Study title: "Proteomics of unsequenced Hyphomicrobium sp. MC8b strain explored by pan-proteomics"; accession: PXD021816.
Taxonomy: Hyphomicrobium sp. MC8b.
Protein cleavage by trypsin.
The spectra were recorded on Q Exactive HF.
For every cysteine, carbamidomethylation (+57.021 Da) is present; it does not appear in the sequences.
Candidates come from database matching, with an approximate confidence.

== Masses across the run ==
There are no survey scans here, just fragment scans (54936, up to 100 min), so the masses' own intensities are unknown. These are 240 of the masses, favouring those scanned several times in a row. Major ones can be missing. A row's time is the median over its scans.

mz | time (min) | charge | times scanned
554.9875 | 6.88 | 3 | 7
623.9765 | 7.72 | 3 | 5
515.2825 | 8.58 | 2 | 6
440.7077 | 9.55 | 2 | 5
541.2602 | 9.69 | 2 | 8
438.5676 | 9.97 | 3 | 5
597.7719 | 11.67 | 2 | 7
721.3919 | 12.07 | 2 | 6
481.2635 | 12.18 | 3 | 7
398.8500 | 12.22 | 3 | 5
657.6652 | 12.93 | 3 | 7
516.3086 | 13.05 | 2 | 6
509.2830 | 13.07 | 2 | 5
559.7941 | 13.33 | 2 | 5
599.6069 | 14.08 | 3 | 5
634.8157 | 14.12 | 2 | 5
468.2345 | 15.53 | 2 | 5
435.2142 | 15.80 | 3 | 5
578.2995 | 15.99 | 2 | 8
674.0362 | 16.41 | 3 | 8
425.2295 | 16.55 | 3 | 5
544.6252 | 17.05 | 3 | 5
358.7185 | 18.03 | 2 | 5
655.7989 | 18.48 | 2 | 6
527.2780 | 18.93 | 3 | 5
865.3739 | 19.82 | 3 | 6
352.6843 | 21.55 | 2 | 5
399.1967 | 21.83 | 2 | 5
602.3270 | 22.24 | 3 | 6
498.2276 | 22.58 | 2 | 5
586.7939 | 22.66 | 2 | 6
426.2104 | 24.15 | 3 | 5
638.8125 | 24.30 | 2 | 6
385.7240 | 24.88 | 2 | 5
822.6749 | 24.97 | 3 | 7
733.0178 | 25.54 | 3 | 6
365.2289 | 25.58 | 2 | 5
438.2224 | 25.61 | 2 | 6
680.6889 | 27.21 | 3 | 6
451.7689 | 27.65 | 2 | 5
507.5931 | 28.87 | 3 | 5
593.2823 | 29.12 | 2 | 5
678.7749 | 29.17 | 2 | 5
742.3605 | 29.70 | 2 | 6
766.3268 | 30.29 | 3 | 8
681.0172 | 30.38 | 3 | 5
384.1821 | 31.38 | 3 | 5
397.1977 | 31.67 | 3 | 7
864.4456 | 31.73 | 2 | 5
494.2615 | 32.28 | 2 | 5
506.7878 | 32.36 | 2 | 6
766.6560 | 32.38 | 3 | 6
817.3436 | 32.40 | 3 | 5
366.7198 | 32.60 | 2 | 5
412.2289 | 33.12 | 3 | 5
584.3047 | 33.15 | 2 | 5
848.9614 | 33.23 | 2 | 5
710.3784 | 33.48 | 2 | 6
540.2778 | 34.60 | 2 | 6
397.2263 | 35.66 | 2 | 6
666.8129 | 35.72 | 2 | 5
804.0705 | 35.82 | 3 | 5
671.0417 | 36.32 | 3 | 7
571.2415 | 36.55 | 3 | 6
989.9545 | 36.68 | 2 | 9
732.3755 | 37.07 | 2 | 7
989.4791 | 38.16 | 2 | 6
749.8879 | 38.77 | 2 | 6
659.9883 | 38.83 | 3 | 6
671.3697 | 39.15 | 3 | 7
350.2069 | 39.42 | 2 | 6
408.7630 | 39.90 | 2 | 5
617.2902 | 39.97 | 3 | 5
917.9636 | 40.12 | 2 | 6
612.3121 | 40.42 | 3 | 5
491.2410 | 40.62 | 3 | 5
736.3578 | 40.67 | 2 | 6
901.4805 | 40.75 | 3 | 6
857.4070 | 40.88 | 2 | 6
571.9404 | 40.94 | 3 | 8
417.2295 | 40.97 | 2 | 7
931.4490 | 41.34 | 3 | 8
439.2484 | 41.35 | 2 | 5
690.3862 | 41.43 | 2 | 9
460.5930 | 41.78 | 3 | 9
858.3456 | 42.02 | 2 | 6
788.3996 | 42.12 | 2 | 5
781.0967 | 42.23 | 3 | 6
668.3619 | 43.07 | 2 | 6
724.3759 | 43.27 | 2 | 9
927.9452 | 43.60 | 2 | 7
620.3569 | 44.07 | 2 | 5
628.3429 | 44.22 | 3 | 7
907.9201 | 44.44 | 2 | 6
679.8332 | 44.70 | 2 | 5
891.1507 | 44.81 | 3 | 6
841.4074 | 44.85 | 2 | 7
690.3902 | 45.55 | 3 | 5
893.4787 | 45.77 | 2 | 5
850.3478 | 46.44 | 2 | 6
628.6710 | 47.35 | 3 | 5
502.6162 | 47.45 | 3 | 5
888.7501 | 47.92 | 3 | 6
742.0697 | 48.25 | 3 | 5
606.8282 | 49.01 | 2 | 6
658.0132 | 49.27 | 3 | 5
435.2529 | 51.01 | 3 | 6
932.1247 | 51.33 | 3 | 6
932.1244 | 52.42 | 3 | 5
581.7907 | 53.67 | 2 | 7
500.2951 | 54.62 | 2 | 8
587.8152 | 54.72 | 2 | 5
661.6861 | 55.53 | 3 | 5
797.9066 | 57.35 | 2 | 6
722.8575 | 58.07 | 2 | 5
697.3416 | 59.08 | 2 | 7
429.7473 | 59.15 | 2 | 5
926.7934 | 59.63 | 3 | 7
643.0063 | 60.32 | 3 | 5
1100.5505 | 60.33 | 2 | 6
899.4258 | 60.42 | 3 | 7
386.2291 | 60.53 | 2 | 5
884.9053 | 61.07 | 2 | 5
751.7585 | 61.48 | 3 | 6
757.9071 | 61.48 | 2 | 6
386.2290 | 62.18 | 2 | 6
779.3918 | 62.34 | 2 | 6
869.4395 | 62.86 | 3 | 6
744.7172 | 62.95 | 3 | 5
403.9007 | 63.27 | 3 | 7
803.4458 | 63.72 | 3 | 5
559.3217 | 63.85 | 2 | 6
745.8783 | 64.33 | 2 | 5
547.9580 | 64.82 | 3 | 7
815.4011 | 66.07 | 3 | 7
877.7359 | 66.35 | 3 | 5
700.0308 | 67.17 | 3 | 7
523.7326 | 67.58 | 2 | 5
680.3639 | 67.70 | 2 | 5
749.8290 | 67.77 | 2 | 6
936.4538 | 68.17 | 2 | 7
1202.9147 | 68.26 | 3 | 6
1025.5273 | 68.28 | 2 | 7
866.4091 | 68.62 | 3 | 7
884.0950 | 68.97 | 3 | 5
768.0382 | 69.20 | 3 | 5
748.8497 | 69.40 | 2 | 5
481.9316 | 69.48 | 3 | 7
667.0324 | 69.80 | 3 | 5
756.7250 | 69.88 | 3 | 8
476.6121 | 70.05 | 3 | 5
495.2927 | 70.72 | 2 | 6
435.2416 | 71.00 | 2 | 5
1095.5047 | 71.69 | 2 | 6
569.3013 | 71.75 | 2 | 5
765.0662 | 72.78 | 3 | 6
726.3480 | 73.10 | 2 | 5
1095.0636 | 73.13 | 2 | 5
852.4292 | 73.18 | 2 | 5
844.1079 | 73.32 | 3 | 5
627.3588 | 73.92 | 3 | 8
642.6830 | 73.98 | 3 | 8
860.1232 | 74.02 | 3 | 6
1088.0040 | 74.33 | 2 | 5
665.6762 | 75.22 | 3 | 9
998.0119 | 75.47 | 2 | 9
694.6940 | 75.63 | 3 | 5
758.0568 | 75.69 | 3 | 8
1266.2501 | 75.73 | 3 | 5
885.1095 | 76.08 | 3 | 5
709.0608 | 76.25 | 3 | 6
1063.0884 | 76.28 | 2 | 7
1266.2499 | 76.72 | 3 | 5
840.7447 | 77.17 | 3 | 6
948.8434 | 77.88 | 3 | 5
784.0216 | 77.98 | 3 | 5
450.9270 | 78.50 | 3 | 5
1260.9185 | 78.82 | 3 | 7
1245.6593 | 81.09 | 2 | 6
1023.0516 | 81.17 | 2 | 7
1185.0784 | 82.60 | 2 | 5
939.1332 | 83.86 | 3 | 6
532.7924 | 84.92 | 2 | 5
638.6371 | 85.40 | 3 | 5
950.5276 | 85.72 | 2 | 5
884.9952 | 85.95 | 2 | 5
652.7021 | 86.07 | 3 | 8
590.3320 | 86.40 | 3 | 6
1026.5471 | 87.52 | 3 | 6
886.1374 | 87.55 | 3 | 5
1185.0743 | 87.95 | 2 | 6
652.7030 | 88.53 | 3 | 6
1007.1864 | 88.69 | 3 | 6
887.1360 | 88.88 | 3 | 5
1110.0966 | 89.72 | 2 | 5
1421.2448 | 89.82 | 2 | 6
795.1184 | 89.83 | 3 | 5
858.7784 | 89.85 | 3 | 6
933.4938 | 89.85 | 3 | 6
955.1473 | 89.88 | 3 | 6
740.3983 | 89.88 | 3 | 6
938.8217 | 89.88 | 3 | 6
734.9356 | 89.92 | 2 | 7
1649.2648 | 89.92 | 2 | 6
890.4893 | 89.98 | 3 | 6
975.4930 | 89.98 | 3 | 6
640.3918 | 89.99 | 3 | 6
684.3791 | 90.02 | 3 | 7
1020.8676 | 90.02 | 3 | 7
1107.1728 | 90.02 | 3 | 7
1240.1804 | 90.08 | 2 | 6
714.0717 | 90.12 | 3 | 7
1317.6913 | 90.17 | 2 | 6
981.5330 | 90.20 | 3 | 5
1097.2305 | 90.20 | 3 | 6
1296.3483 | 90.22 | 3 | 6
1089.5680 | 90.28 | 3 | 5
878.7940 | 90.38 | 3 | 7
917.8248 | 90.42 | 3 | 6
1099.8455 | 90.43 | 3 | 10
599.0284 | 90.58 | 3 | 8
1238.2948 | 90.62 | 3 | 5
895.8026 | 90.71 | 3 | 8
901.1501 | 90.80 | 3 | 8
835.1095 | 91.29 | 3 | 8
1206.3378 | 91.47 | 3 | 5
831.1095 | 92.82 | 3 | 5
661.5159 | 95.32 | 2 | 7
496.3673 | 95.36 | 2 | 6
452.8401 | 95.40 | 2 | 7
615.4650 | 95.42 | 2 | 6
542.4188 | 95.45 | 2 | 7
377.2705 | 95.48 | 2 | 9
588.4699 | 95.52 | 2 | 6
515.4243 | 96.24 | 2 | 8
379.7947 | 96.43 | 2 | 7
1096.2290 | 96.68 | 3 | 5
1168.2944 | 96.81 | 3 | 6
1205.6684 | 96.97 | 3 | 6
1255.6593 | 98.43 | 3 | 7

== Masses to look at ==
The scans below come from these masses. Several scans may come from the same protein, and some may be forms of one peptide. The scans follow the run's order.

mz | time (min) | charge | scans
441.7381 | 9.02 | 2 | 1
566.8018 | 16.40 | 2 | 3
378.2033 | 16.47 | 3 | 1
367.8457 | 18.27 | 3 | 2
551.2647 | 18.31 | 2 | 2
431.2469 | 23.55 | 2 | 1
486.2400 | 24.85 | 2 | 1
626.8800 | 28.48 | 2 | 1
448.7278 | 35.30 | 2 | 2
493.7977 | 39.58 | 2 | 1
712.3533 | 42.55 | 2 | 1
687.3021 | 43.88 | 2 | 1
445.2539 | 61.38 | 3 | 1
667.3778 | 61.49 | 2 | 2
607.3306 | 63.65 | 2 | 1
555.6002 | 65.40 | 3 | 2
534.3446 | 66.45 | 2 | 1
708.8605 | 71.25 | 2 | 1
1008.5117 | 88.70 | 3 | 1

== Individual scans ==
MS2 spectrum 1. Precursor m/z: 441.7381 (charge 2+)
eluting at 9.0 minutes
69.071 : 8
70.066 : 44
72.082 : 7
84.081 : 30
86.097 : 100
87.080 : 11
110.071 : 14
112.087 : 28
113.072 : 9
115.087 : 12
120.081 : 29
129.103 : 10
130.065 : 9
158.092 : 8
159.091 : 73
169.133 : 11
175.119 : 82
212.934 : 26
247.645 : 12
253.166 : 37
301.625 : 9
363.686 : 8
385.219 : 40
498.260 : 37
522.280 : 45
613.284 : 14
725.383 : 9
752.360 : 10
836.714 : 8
Call: no peptide assigned

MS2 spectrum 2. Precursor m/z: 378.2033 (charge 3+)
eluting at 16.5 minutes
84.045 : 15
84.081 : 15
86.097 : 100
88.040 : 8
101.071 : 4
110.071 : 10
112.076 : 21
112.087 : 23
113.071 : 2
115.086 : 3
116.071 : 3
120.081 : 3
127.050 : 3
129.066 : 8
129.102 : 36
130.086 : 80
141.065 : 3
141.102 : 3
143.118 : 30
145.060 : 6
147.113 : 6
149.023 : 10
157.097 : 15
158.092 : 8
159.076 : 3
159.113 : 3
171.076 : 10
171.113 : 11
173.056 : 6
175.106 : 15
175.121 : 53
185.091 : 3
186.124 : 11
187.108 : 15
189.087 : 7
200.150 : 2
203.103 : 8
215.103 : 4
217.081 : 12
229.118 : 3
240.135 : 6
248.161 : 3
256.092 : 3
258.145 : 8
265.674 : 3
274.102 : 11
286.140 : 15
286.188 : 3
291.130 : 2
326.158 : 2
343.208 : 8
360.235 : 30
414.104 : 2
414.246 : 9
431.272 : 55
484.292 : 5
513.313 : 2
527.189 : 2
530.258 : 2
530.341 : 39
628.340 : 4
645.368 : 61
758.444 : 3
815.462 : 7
Call: TTDGIDVAGKR (confidence 99%)
Protein: a variant or close relative of Phosphoglycerate kinase (pgk, A0A1I7NVB5, Hyphomicrobium facile)
Annotation:
imm(K-NH3)	84.081
imm(L/I)	86.097
imm(D)	88.040
internal AG-CO	101.071
imm(R-NH3)	112.087
internal AG	129.066
internal GI-CO	143.118
internal DG-CO	145.060
y1-NH3	158.092
internal GI	171.113
internal DG	173.056
a2	175.106
y1	175.121
b2-H2O	185.091
internal GK	186.124
internal DV-CO	187.108
internal TD-CO	189.087
b2	203.103
internal DV	215.103
internal TD	217.081
internal ID	229.118
internal TDG-H2O	256.092
y5++	265.674
internal TDG	274.102
internal DGI	286.140
y2-NH3	286.188
y3-NH3	343.208
y3	360.235
y4-NH3	414.246
y4	431.272
y5-NH3	513.313
y5	530.341
y6-NH3	628.340
y6	645.368

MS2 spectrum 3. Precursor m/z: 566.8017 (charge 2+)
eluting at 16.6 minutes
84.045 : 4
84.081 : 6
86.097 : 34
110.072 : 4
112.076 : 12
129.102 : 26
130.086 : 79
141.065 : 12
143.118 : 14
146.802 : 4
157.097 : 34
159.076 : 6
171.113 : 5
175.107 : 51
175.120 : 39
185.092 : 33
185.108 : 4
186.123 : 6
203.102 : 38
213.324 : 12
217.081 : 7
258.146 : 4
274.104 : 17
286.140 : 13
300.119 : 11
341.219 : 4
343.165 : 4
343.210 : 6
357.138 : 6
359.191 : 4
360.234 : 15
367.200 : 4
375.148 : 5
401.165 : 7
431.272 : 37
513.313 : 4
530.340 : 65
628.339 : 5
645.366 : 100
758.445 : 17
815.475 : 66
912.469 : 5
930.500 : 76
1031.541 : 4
The same neutral mass as scan 2, at another charge and at about the same time. Shared peaks include that scan's b2, y1, y3, y4, y5 and y6.
Call: TTDGIDVAGKR (confidence 99%)
Protein: a variant or close relative of Phosphoglycerate kinase (pgk, A0A1I7NVB5, Hyphomicrobium facile)
Annotation:
imm(K-NH3)	84.081
imm(L/I)	86.097
internal GI-CO	143.118
internal GI	171.113
a2	175.107
y1	175.120
b2-H2O	185.092
internal GK	186.123
b2	203.102
internal TD	217.081
internal TDG	274.104
internal DGI	286.140
b3-H2O	300.119
y3-NH3	343.210
b4-H2O	357.138
y3	360.234
b4	375.148
internal DGID	401.165
y4	431.272
y5-NH3	513.313
y5	530.340
y6-NH3	628.339
y6	645.366
y7	758.445
y8	815.475
y9	930.500
y10	1031.541

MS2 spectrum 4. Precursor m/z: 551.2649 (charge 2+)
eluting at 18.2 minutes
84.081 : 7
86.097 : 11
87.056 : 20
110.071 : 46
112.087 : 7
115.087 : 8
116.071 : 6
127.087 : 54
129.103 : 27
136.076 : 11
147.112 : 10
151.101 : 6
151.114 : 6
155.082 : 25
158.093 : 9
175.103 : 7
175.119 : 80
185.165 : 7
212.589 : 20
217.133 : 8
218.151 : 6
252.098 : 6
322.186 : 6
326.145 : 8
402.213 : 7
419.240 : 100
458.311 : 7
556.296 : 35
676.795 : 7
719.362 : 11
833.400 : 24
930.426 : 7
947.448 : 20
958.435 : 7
Call: GPNNYHPFR (confidence 99%)
Protein: Penicillin-binding protein 1A (HYPDE_27708, N0B9L1, Hyphomicrobium denitrificans)
Annotation:
imm(N)	87.056
imm(H)	110.071
imm(R-NH3)	112.087
a2	127.087
imm(Y)	136.076
b2	155.082
y1-NH3	158.093
y1	175.119
b3-NH3	252.098
y2	322.186
internal PNN	326.145
y3-NH3	402.213
y3	419.240
y4	556.296
y5	719.362
y6	833.400
y7-NH3	930.426
y7	947.448

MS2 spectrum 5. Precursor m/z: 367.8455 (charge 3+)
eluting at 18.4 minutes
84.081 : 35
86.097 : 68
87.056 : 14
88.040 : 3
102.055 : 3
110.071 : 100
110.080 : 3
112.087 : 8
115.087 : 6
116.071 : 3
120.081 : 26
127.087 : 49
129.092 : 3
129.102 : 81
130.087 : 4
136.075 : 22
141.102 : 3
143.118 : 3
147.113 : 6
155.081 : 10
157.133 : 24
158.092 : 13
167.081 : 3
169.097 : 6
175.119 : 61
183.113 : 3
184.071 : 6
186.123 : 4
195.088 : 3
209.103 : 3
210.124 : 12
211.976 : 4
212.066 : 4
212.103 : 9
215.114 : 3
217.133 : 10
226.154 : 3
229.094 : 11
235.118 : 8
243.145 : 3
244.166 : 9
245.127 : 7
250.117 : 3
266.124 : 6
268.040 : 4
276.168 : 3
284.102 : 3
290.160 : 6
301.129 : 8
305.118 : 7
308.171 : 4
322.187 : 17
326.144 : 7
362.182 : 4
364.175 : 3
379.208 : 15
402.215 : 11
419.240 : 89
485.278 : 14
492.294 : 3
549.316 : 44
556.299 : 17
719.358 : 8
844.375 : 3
The same neutral mass as scan 4, in a different charge state and at about the same time. Shared peaks include that scan's b2, y1, y2, y3, y4 and y5.
Call: GPNNYHPFR (confidence 99%)
Protein: Penicillin-binding protein 1A (HYPDE_27708, N0B9L1, Hyphomicrobium denitrificans)
Annotation:
imm(N)	87.056
imm(H)	110.071
imm(R-NH3)	112.087
imm(F)	120.081
a2	127.087
imm(Y)	136.075
b2	155.081
y1-NH3	158.092
y1	175.119
y3++	210.124
internal PN	212.103
internal PF-CO	217.133
internal NN	229.094
internal HP	235.118
internal PF	245.127
internal YH	301.129
y2	322.187
internal PNN	326.144
y3-NH3	402.215
y3	419.240
y4	556.299
y5	719.358

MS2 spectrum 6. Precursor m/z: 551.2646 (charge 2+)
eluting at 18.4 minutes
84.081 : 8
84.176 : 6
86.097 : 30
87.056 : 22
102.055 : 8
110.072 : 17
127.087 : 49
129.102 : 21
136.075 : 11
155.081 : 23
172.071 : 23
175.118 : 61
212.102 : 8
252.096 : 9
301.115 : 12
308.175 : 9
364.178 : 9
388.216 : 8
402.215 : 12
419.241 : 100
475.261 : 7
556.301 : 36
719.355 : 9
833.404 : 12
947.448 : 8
The same neutral mass as scan 5, in a different charge state and at about the same time. Recurring here: that scan's b2, y1, y3, y4 and y5.
Call: GPNNYHPFR (confidence 99%)
Protein: Penicillin-binding protein 1A (HYPDE_27708, N0B9L1, Hyphomicrobium denitrificans)
Annotation:
imm(N)	87.056
imm(H)	110.072
a2	127.087
imm(Y)	136.075
b2	155.081
y1	175.118
internal PN	212.102
b3-NH3	252.096
y3-NH3	402.215
y3	419.241
y4	556.301
y5	719.355
y6	833.404
y7	947.448

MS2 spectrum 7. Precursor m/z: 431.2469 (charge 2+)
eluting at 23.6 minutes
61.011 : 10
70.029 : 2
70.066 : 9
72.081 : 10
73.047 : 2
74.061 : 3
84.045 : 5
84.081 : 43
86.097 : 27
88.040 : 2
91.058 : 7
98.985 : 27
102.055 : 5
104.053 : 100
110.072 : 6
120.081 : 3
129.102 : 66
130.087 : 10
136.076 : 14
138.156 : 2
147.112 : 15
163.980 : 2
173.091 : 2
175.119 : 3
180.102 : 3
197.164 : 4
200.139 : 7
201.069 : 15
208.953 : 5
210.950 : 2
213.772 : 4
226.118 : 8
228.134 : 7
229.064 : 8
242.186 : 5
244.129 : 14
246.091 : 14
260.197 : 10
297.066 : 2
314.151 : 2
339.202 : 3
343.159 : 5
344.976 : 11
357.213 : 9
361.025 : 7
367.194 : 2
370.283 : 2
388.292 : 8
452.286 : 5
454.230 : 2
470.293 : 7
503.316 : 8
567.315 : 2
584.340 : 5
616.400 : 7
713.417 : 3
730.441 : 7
Call: MNLDKLK (confidence 99%)
Protein: Phosphoglycerate kinase (pgk, A0A1I7NVB5, Hyphomicrobium facile)
Annotation:
imm(K-NH3)	84.081
imm(L/I)	86.097
imm(D)	88.040
imm(M)	104.053
y1-H2O	129.102
y1-NH3	130.087
y1	147.112
b2-NH3	229.064
y2-H2O	242.186
b2	246.091
y2	260.197
internal NLD	343.159
y6-NH3++	357.213
y3-H2O	370.283
y3	388.292
internal LDKL	470.293
y4	503.316
y5	616.400
y6-NH3	713.417
y6	730.441

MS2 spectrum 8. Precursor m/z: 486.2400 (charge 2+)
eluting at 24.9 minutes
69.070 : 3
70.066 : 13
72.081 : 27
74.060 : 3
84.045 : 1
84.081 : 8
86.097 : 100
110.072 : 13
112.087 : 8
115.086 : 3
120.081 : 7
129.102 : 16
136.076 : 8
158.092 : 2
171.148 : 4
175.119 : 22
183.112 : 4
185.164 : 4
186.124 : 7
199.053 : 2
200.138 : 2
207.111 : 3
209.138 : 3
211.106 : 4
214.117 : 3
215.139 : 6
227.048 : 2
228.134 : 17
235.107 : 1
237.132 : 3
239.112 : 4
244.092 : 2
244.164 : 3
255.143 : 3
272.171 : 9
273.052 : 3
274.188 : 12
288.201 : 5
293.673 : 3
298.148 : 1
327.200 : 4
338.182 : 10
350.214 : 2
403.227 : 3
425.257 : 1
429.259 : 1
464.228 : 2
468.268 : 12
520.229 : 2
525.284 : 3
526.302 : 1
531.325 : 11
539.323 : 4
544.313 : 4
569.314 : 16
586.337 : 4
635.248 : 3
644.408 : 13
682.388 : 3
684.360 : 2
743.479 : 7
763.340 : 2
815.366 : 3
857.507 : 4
Call: unknown
Some peaks fit a peptide that may have been co-isolated: INVIKEVR (2+), giving y1 175.119, b2 228.134, y2 274.188, b3 327.200, y3 403.227, y4 531.325, y5 644.408, y6 743.479

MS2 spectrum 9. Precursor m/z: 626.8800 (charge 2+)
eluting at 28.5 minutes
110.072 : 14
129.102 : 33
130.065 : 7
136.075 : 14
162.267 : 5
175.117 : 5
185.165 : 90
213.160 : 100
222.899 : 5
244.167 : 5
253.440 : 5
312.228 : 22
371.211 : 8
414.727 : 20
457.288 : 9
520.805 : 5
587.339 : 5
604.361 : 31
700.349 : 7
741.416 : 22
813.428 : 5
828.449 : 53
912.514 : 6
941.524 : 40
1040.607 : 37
Call: VIVISHFGRPK (confidence 99%)
Protein: Phosphoglycerate kinase (pgk, A0A1I7NVB5, Hyphomicrobium facile)
Annotation:
imm(H)	110.072
y1-H2O	129.102
a2	185.165
b2	213.160
y2	244.167
b3	312.228
y6++	371.211
y7++	414.727
y4	457.288
y9++	520.805
y5	604.361
y6	741.416
y7	828.449
y8	941.524
y9	1040.607

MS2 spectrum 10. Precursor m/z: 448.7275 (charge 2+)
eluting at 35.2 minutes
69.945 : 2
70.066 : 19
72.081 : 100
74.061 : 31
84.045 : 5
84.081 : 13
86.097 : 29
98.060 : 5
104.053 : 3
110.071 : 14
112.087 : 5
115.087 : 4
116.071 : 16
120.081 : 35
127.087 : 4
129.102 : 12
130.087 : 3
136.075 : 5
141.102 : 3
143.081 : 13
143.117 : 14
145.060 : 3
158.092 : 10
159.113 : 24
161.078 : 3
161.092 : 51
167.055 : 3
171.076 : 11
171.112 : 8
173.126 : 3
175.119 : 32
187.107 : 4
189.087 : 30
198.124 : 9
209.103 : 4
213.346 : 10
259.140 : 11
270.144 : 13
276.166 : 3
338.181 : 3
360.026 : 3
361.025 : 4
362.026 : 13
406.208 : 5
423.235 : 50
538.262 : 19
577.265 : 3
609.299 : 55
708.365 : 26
Call: TSVADFTR (confidence 99%)
Protein: UDP-N-acetylmuramoyl-L-alanyl-D-glutamate--2,6-diaminopimelate ligase (murE, A0A1I7MTZ2, Hyphomicrobium facile)
Annotation:
imm(V)	72.081
a1	74.061
imm(R-NH3)	112.087
imm(F)	120.081
internal VA-CO	143.117
y1-NH3	158.092
internal SV-CO	159.113
a2	161.092
b2-H2O	171.076
internal VA	171.112
y1	175.119
internal SV	187.107
b2	189.087
y2-NH3	259.140
b3-H2O	270.144
y2	276.166
y3-NH3	406.208
y3	423.235
y4	538.262
y5	609.299
y6	708.365

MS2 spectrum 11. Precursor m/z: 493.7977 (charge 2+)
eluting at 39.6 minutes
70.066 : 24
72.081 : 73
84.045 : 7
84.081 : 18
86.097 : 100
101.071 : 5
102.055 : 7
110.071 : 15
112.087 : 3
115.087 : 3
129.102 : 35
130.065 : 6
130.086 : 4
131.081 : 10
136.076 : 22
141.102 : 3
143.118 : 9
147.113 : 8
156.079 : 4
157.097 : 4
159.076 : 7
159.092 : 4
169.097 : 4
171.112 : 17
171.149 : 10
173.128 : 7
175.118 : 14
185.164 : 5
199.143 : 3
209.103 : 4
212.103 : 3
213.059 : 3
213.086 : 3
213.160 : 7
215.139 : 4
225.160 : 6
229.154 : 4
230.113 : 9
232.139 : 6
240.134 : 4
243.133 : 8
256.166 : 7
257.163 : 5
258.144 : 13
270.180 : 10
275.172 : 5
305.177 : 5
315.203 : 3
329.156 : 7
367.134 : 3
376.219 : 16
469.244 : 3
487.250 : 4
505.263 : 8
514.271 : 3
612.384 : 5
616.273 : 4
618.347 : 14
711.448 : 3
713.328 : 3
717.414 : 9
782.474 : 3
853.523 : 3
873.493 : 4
Call: LGVVLETQK (confidence 99%)
Protein: Penicillin-binding protein 1A (HYPDE_27708, N0B9L1, Hyphomicrobium denitrificans)
Annotation:
imm(V)	72.081
imm(E-H2O)	84.045
imm(K-NH3)	84.081
imm(L/I)	86.097
imm(Q)	101.071
imm(E)	102.055
y1-H2O	129.102
y1-NH3	130.086
a2	143.118
y1	147.113
internal GV	157.097
b2	171.112
internal VV-CO	171.149
internal VL-CO	185.164
internal VV	199.143
internal TQ-H2O	212.103
internal VL	213.160
internal LE-CO	215.139
internal TQ	230.113
internal LE	243.133
internal GVV	256.166
y2-H2O	257.163
y2-NH3	258.144
b3	270.180
y2	275.172
y3	376.219
y4-H2O	487.250
y4	505.263
y5	618.347
y6	717.414

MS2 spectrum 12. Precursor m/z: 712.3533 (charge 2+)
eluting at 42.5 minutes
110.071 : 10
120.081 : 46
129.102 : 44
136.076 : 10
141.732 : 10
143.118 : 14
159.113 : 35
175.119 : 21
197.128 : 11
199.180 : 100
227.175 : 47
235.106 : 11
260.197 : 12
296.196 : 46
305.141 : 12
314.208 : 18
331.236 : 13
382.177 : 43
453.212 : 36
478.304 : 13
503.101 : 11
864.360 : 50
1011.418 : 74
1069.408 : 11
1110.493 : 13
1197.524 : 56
Call: LISVFGCGGDRDK (confidence 90%)
Protein: UDP-N-acetylmuramoyl-L-alanyl-D-glutamate--2,6-diaminopimelate ligase (murE, A0A1I7MTZ2, Hyphomicrobium facile)
Annotation:
imm(F)	120.081
y1-H2O	129.102
a2	199.180
b2	227.175
b3-H2O	296.196
b3	314.208
y8	864.360
y9	1011.418
y10	1110.493
y11	1197.524

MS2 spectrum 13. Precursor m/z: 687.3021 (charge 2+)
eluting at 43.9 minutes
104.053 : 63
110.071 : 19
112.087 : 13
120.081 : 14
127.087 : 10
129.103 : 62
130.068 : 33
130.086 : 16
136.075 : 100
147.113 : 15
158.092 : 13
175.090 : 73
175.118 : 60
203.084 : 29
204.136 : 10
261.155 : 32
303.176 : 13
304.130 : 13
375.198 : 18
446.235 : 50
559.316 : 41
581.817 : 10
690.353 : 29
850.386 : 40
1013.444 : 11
Call: MATGYCMLANGGK (confidence 99%)
Protein: Penicillin-binding protein 1A (HYPDE_27708, N0B9L1, Hyphomicrobium denitrificans)
Annotation:
imm(M)	104.053
y1-H2O	129.103
y1-NH3	130.086
imm(Y)	136.075
y1	147.113
a2	175.090
b2	203.084
y2	204.136
y3	261.155
b3	304.130
y4	375.198
y5	446.235
y6	559.316
y7	690.353
y8	850.386
y9	1013.444

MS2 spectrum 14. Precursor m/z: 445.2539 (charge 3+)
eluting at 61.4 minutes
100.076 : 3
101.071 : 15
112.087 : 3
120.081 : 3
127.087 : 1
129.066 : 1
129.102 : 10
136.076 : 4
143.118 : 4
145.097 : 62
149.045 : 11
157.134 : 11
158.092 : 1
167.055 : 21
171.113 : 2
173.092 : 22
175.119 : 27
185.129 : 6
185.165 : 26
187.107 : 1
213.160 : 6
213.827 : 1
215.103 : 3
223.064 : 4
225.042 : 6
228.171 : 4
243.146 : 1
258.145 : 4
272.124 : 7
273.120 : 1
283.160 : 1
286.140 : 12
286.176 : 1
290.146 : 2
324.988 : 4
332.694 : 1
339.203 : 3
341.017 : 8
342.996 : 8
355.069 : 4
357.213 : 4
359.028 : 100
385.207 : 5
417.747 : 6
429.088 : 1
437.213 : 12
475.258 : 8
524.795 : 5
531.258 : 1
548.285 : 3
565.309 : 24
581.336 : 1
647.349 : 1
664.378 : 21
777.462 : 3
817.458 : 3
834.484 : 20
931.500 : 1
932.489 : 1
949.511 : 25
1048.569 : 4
Call: SALIDGLVKFDR (confidence 99%)
Protein: Penicillin-binding protein 1A (HYPDE_27708, N0B9L1, Hyphomicrobium denitrificans)
Annotation:
imm(R-NH3)	112.087
imm(F)	120.081
y1-NH3	158.092
y1	175.119
y2-NH3	273.120
y4++	283.160
internal IDG	286.140
y2	290.146
y5++	332.694
internal DGLV	385.207
y7++	417.747
y3	437.213
y8++	475.258
y4-NH3	548.285
y4	565.309
y5-NH3	647.349
y5	664.378
y6	777.462
y7-NH3	817.458
y7	834.484
y8-H2O	931.500
y8-NH3	932.489
y8	949.511

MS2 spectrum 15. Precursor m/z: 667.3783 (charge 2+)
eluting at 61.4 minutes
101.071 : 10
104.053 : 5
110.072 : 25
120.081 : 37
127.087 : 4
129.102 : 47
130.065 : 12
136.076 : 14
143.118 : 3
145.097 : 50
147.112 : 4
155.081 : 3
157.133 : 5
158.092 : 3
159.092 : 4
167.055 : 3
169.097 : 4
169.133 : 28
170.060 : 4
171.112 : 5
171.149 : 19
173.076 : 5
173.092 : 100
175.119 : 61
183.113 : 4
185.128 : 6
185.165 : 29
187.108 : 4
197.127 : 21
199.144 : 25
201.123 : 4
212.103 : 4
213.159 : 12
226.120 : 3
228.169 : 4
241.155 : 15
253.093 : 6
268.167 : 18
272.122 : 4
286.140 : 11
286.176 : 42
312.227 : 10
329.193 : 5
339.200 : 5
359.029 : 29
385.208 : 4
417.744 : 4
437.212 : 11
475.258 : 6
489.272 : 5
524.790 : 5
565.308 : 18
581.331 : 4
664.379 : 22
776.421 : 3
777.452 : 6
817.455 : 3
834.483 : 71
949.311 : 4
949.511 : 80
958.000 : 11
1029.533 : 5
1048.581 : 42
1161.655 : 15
Same neutral mass as scan 14, in a different charge state and at about the same time. The peaks in common include that scan's y1, y3, y4, y5, y7, y7++, y8 and y8++.
Call: SALIDGLVKFDR (confidence 98%)
Protein: Penicillin-binding protein 1A (HYPDE_27708, N0B9L1, Hyphomicrobium denitrificans)
Annotation:
imm(F)	120.081
y1-NH3	158.092
y1	175.119
internal IDG	286.140
internal DGLV	385.208
y7++	417.744
y3	437.212
y8++	475.258
y4	565.308
y5	664.379
y7-NH3	817.455
y7	834.483
y8	949.511

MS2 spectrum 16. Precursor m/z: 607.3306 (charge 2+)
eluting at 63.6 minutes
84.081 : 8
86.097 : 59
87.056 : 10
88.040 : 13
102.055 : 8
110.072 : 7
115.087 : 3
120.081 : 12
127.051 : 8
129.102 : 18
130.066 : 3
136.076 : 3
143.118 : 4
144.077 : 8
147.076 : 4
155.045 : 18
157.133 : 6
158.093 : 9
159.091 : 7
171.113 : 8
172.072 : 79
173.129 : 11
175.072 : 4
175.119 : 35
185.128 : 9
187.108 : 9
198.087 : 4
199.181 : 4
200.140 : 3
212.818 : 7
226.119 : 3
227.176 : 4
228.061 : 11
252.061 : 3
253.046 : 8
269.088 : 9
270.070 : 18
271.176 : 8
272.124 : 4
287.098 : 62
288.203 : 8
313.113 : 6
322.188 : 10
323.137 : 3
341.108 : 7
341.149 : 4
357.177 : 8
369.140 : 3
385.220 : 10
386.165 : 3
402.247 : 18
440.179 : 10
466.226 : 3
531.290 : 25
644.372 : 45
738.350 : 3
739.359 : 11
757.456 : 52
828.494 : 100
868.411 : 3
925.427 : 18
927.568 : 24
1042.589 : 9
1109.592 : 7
Call: NGDVALLENLR (confidence 99%)
Protein: Phosphoglycerate kinase (pgk, A0A1I7NVB5, Hyphomicrobium facile)
Annotation:
imm(L/I)	86.097
a1	87.056
imm(D)	88.040
imm(E)	102.055
internal VA-CO	143.118
a2	144.077
b2-NH3	155.045
internal AL-CO	157.133
y1-NH3	158.093
internal VA	171.113
b2	172.072
y1	175.119
internal AL	185.128
internal LL-CO	199.181
internal LL	227.176
b3-H2O	269.088
b3-NH3	270.070
y2-NH3	271.176
internal GDV	272.124
b3	287.098
y2	288.203
internal LEN	357.177
b4-NH3	369.140
y3-NH3	385.220
b4	386.165
y3	402.247
b5-NH3	440.179
y4	531.290
y5	644.372
y6	757.456
y7	828.494
y8	927.568
y9	1042.589

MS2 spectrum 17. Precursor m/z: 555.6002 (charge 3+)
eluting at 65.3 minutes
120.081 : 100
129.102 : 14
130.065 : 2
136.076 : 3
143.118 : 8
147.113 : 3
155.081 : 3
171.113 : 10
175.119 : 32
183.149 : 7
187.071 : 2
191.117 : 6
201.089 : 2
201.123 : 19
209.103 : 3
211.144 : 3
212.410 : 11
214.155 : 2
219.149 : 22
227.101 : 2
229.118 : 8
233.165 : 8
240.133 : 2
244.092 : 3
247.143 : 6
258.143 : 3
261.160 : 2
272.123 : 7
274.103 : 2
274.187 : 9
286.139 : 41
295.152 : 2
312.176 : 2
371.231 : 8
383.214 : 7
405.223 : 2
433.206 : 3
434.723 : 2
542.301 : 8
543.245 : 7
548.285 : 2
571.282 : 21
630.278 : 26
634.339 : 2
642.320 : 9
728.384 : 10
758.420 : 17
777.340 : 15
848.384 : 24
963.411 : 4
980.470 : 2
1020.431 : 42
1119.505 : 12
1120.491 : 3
Call: LGDIFVGDAFSCAHR (confidence 99%)
Protein: Phosphoglycerate kinase (pgk, A0A1I7NVB5, Hyphomicrobium facile)
Annotation:
imm(F)	120.081
a2	143.118
b2	171.113
y1	175.119
internal DA	187.071
internal DI-CO	201.123
internal AH	209.103
internal FV-CO	219.149
internal DI	229.118
internal IF-CO	233.165
internal GDA	244.092
internal FV	247.143
a3	258.143
internal IF	261.160
y4++	272.123
b3	286.139
y2-NH3	295.152
y2	312.176
y3	383.214
internal GDIF	433.206
y4	543.245
y5	630.278
y6	777.340
y7	848.384
y8	963.411
y9	1020.431
y10	1119.505

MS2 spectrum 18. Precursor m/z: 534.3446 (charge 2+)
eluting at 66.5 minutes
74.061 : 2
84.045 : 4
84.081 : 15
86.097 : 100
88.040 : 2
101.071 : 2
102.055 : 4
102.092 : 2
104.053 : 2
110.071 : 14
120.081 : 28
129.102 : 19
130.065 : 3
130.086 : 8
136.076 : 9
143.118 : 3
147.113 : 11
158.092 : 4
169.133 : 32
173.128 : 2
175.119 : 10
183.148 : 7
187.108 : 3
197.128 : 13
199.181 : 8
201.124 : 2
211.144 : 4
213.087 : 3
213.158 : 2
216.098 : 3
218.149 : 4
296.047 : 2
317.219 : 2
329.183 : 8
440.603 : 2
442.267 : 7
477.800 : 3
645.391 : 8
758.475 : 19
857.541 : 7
Call: IPVLTNLVAK (confidence 99%)
Protein: Phosphoglycerate kinase (pgk, A0A1I7NVB5, Hyphomicrobium facile)
Annotation:
imm(T)	74.061
imm(K-NH3)	84.081
imm(L/I)	86.097
y1-H2O	129.102
y1-NH3	130.086
y1	147.113
internal PV-CO	169.133
a2	183.148
internal PV	197.128
y2-NH3	201.124
b2	211.144
internal VL	213.158
internal TN	216.098
y2	218.149
y3	317.219
internal LTN	329.183
internal LTNL	442.267
y9++	477.800
y6	645.391
y7	758.475
y8	857.541

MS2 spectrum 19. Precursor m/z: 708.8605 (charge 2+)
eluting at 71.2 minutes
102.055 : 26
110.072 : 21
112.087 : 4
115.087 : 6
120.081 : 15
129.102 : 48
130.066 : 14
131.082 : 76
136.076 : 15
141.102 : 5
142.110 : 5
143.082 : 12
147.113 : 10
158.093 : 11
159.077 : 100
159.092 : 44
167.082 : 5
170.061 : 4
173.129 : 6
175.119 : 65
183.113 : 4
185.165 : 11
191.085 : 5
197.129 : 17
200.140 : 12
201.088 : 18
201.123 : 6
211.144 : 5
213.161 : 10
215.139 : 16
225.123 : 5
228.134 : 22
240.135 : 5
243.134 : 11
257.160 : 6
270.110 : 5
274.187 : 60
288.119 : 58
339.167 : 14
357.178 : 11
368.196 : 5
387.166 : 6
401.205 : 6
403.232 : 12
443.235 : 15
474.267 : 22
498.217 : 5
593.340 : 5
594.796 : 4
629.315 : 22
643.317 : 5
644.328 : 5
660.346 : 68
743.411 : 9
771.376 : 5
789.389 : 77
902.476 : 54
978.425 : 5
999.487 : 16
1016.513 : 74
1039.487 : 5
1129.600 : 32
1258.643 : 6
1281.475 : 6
Call: SAELNLEWAEVR (confidence 99%)
Annotation:
imm(E)	102.055
imm(R-NH3)	112.087
a2	131.082
y1-NH3	158.093
b2	159.077
imm(W)	159.092
y1	175.119
internal LN-CO	200.140
internal AE	201.088
internal EL-CO	215.139
internal EL-H2O	225.123
internal LN	228.134
internal EL	243.134
y2-NH3	257.160
b3-H2O	270.110
y2	274.187
b3	288.119
internal ELN-H2O	339.167
internal ELN	357.178
internal EWA	387.166
b4	401.205
y3	403.232
y4	474.267
b5-NH3	498.217
y5-NH3	643.317
y5	660.346
y6-H2O	771.376
y6	789.389
y7	902.476
y8-NH3	999.487
y8	1016.513
y9	1129.600
y10	1258.643

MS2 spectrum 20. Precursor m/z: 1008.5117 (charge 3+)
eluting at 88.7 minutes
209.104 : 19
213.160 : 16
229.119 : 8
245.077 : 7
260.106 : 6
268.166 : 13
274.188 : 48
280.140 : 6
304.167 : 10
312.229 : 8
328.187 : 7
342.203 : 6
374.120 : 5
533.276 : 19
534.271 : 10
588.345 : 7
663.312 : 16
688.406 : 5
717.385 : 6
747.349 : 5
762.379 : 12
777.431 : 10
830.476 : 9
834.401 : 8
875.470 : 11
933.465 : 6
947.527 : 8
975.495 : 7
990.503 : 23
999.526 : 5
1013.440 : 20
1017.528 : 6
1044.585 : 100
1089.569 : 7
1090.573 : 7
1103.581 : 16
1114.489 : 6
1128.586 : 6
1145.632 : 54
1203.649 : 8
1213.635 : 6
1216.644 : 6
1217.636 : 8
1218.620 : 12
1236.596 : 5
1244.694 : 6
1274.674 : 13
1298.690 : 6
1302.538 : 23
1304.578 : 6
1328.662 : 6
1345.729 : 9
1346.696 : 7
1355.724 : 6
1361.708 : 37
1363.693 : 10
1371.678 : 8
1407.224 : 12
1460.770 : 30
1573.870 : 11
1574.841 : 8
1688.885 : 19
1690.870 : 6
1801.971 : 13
Call: no peptide assigned

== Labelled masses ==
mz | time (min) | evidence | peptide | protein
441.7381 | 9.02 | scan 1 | not assigned | -
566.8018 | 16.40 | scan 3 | TTDGIDVAGKR | a variant or close relative of pgk
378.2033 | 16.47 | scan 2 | TTDGIDVAGKR | a variant or close relative of pgk
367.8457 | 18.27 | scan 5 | GPNNYHPFR | Penicillin-binding protein 1A (N0B9L1)
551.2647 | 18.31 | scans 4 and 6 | GPNNYHPFR | Penicillin-binding protein 1A (N0B9L1)
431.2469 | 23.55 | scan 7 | MNLDKLK | pgk
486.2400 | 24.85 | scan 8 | not assigned | -
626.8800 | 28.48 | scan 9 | VIVISHFGRPK | pgk
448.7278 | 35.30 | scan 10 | TSVADFTR | murE
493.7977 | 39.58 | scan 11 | LGVVLETQK | Penicillin-binding protein 1A (N0B9L1)
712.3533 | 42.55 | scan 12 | LISVFGCGGDRDK | murE
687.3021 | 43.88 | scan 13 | MATGYCMLANGGK | Penicillin-binding protein 1A (N0B9L1)
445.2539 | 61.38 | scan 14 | SALIDGLVKFDR | Penicillin-binding protein 1A (N0B9L1)
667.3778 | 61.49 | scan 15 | SALIDGLVKFDR | Penicillin-binding protein 1A (N0B9L1)
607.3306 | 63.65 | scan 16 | NGDVALLENLR | pgk
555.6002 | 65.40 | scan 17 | LGDIFVGDAFSCAHR | pgk
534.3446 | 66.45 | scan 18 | IPVLTNLVAK | pgk
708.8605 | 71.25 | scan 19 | SAELNLEWAEVR | -
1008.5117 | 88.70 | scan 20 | not assigned | -

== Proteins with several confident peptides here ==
- Scans 2, 3, 7, 9, 16, 17 and 18: 6 peptides of Phosphoglycerate kinase (pgk, A0A1I7NVB5, Hyphomicrobium facile) or of its close relatives.
- Scans 4, 5, 6, 11, 13, 14 and 15: 4 peptides of Penicillin-binding protein 1A (HYPDE_27708, N0B9L1, Hyphomicrobium denitrificans). These scans cover residues 233-241, 331-342, 377-385 and 613-625 of its 859 residues.
- Scans 10 and 12: 2 peptides of UDP-N-acetylmuramoyl-L-alanyl-D-glutamate--2,6-diaminopimelate ligase (murE, A0A1I7MTZ2, Hyphomicrobium facile). These scans cover residues 114-121 and 371-383 of its 481 residues.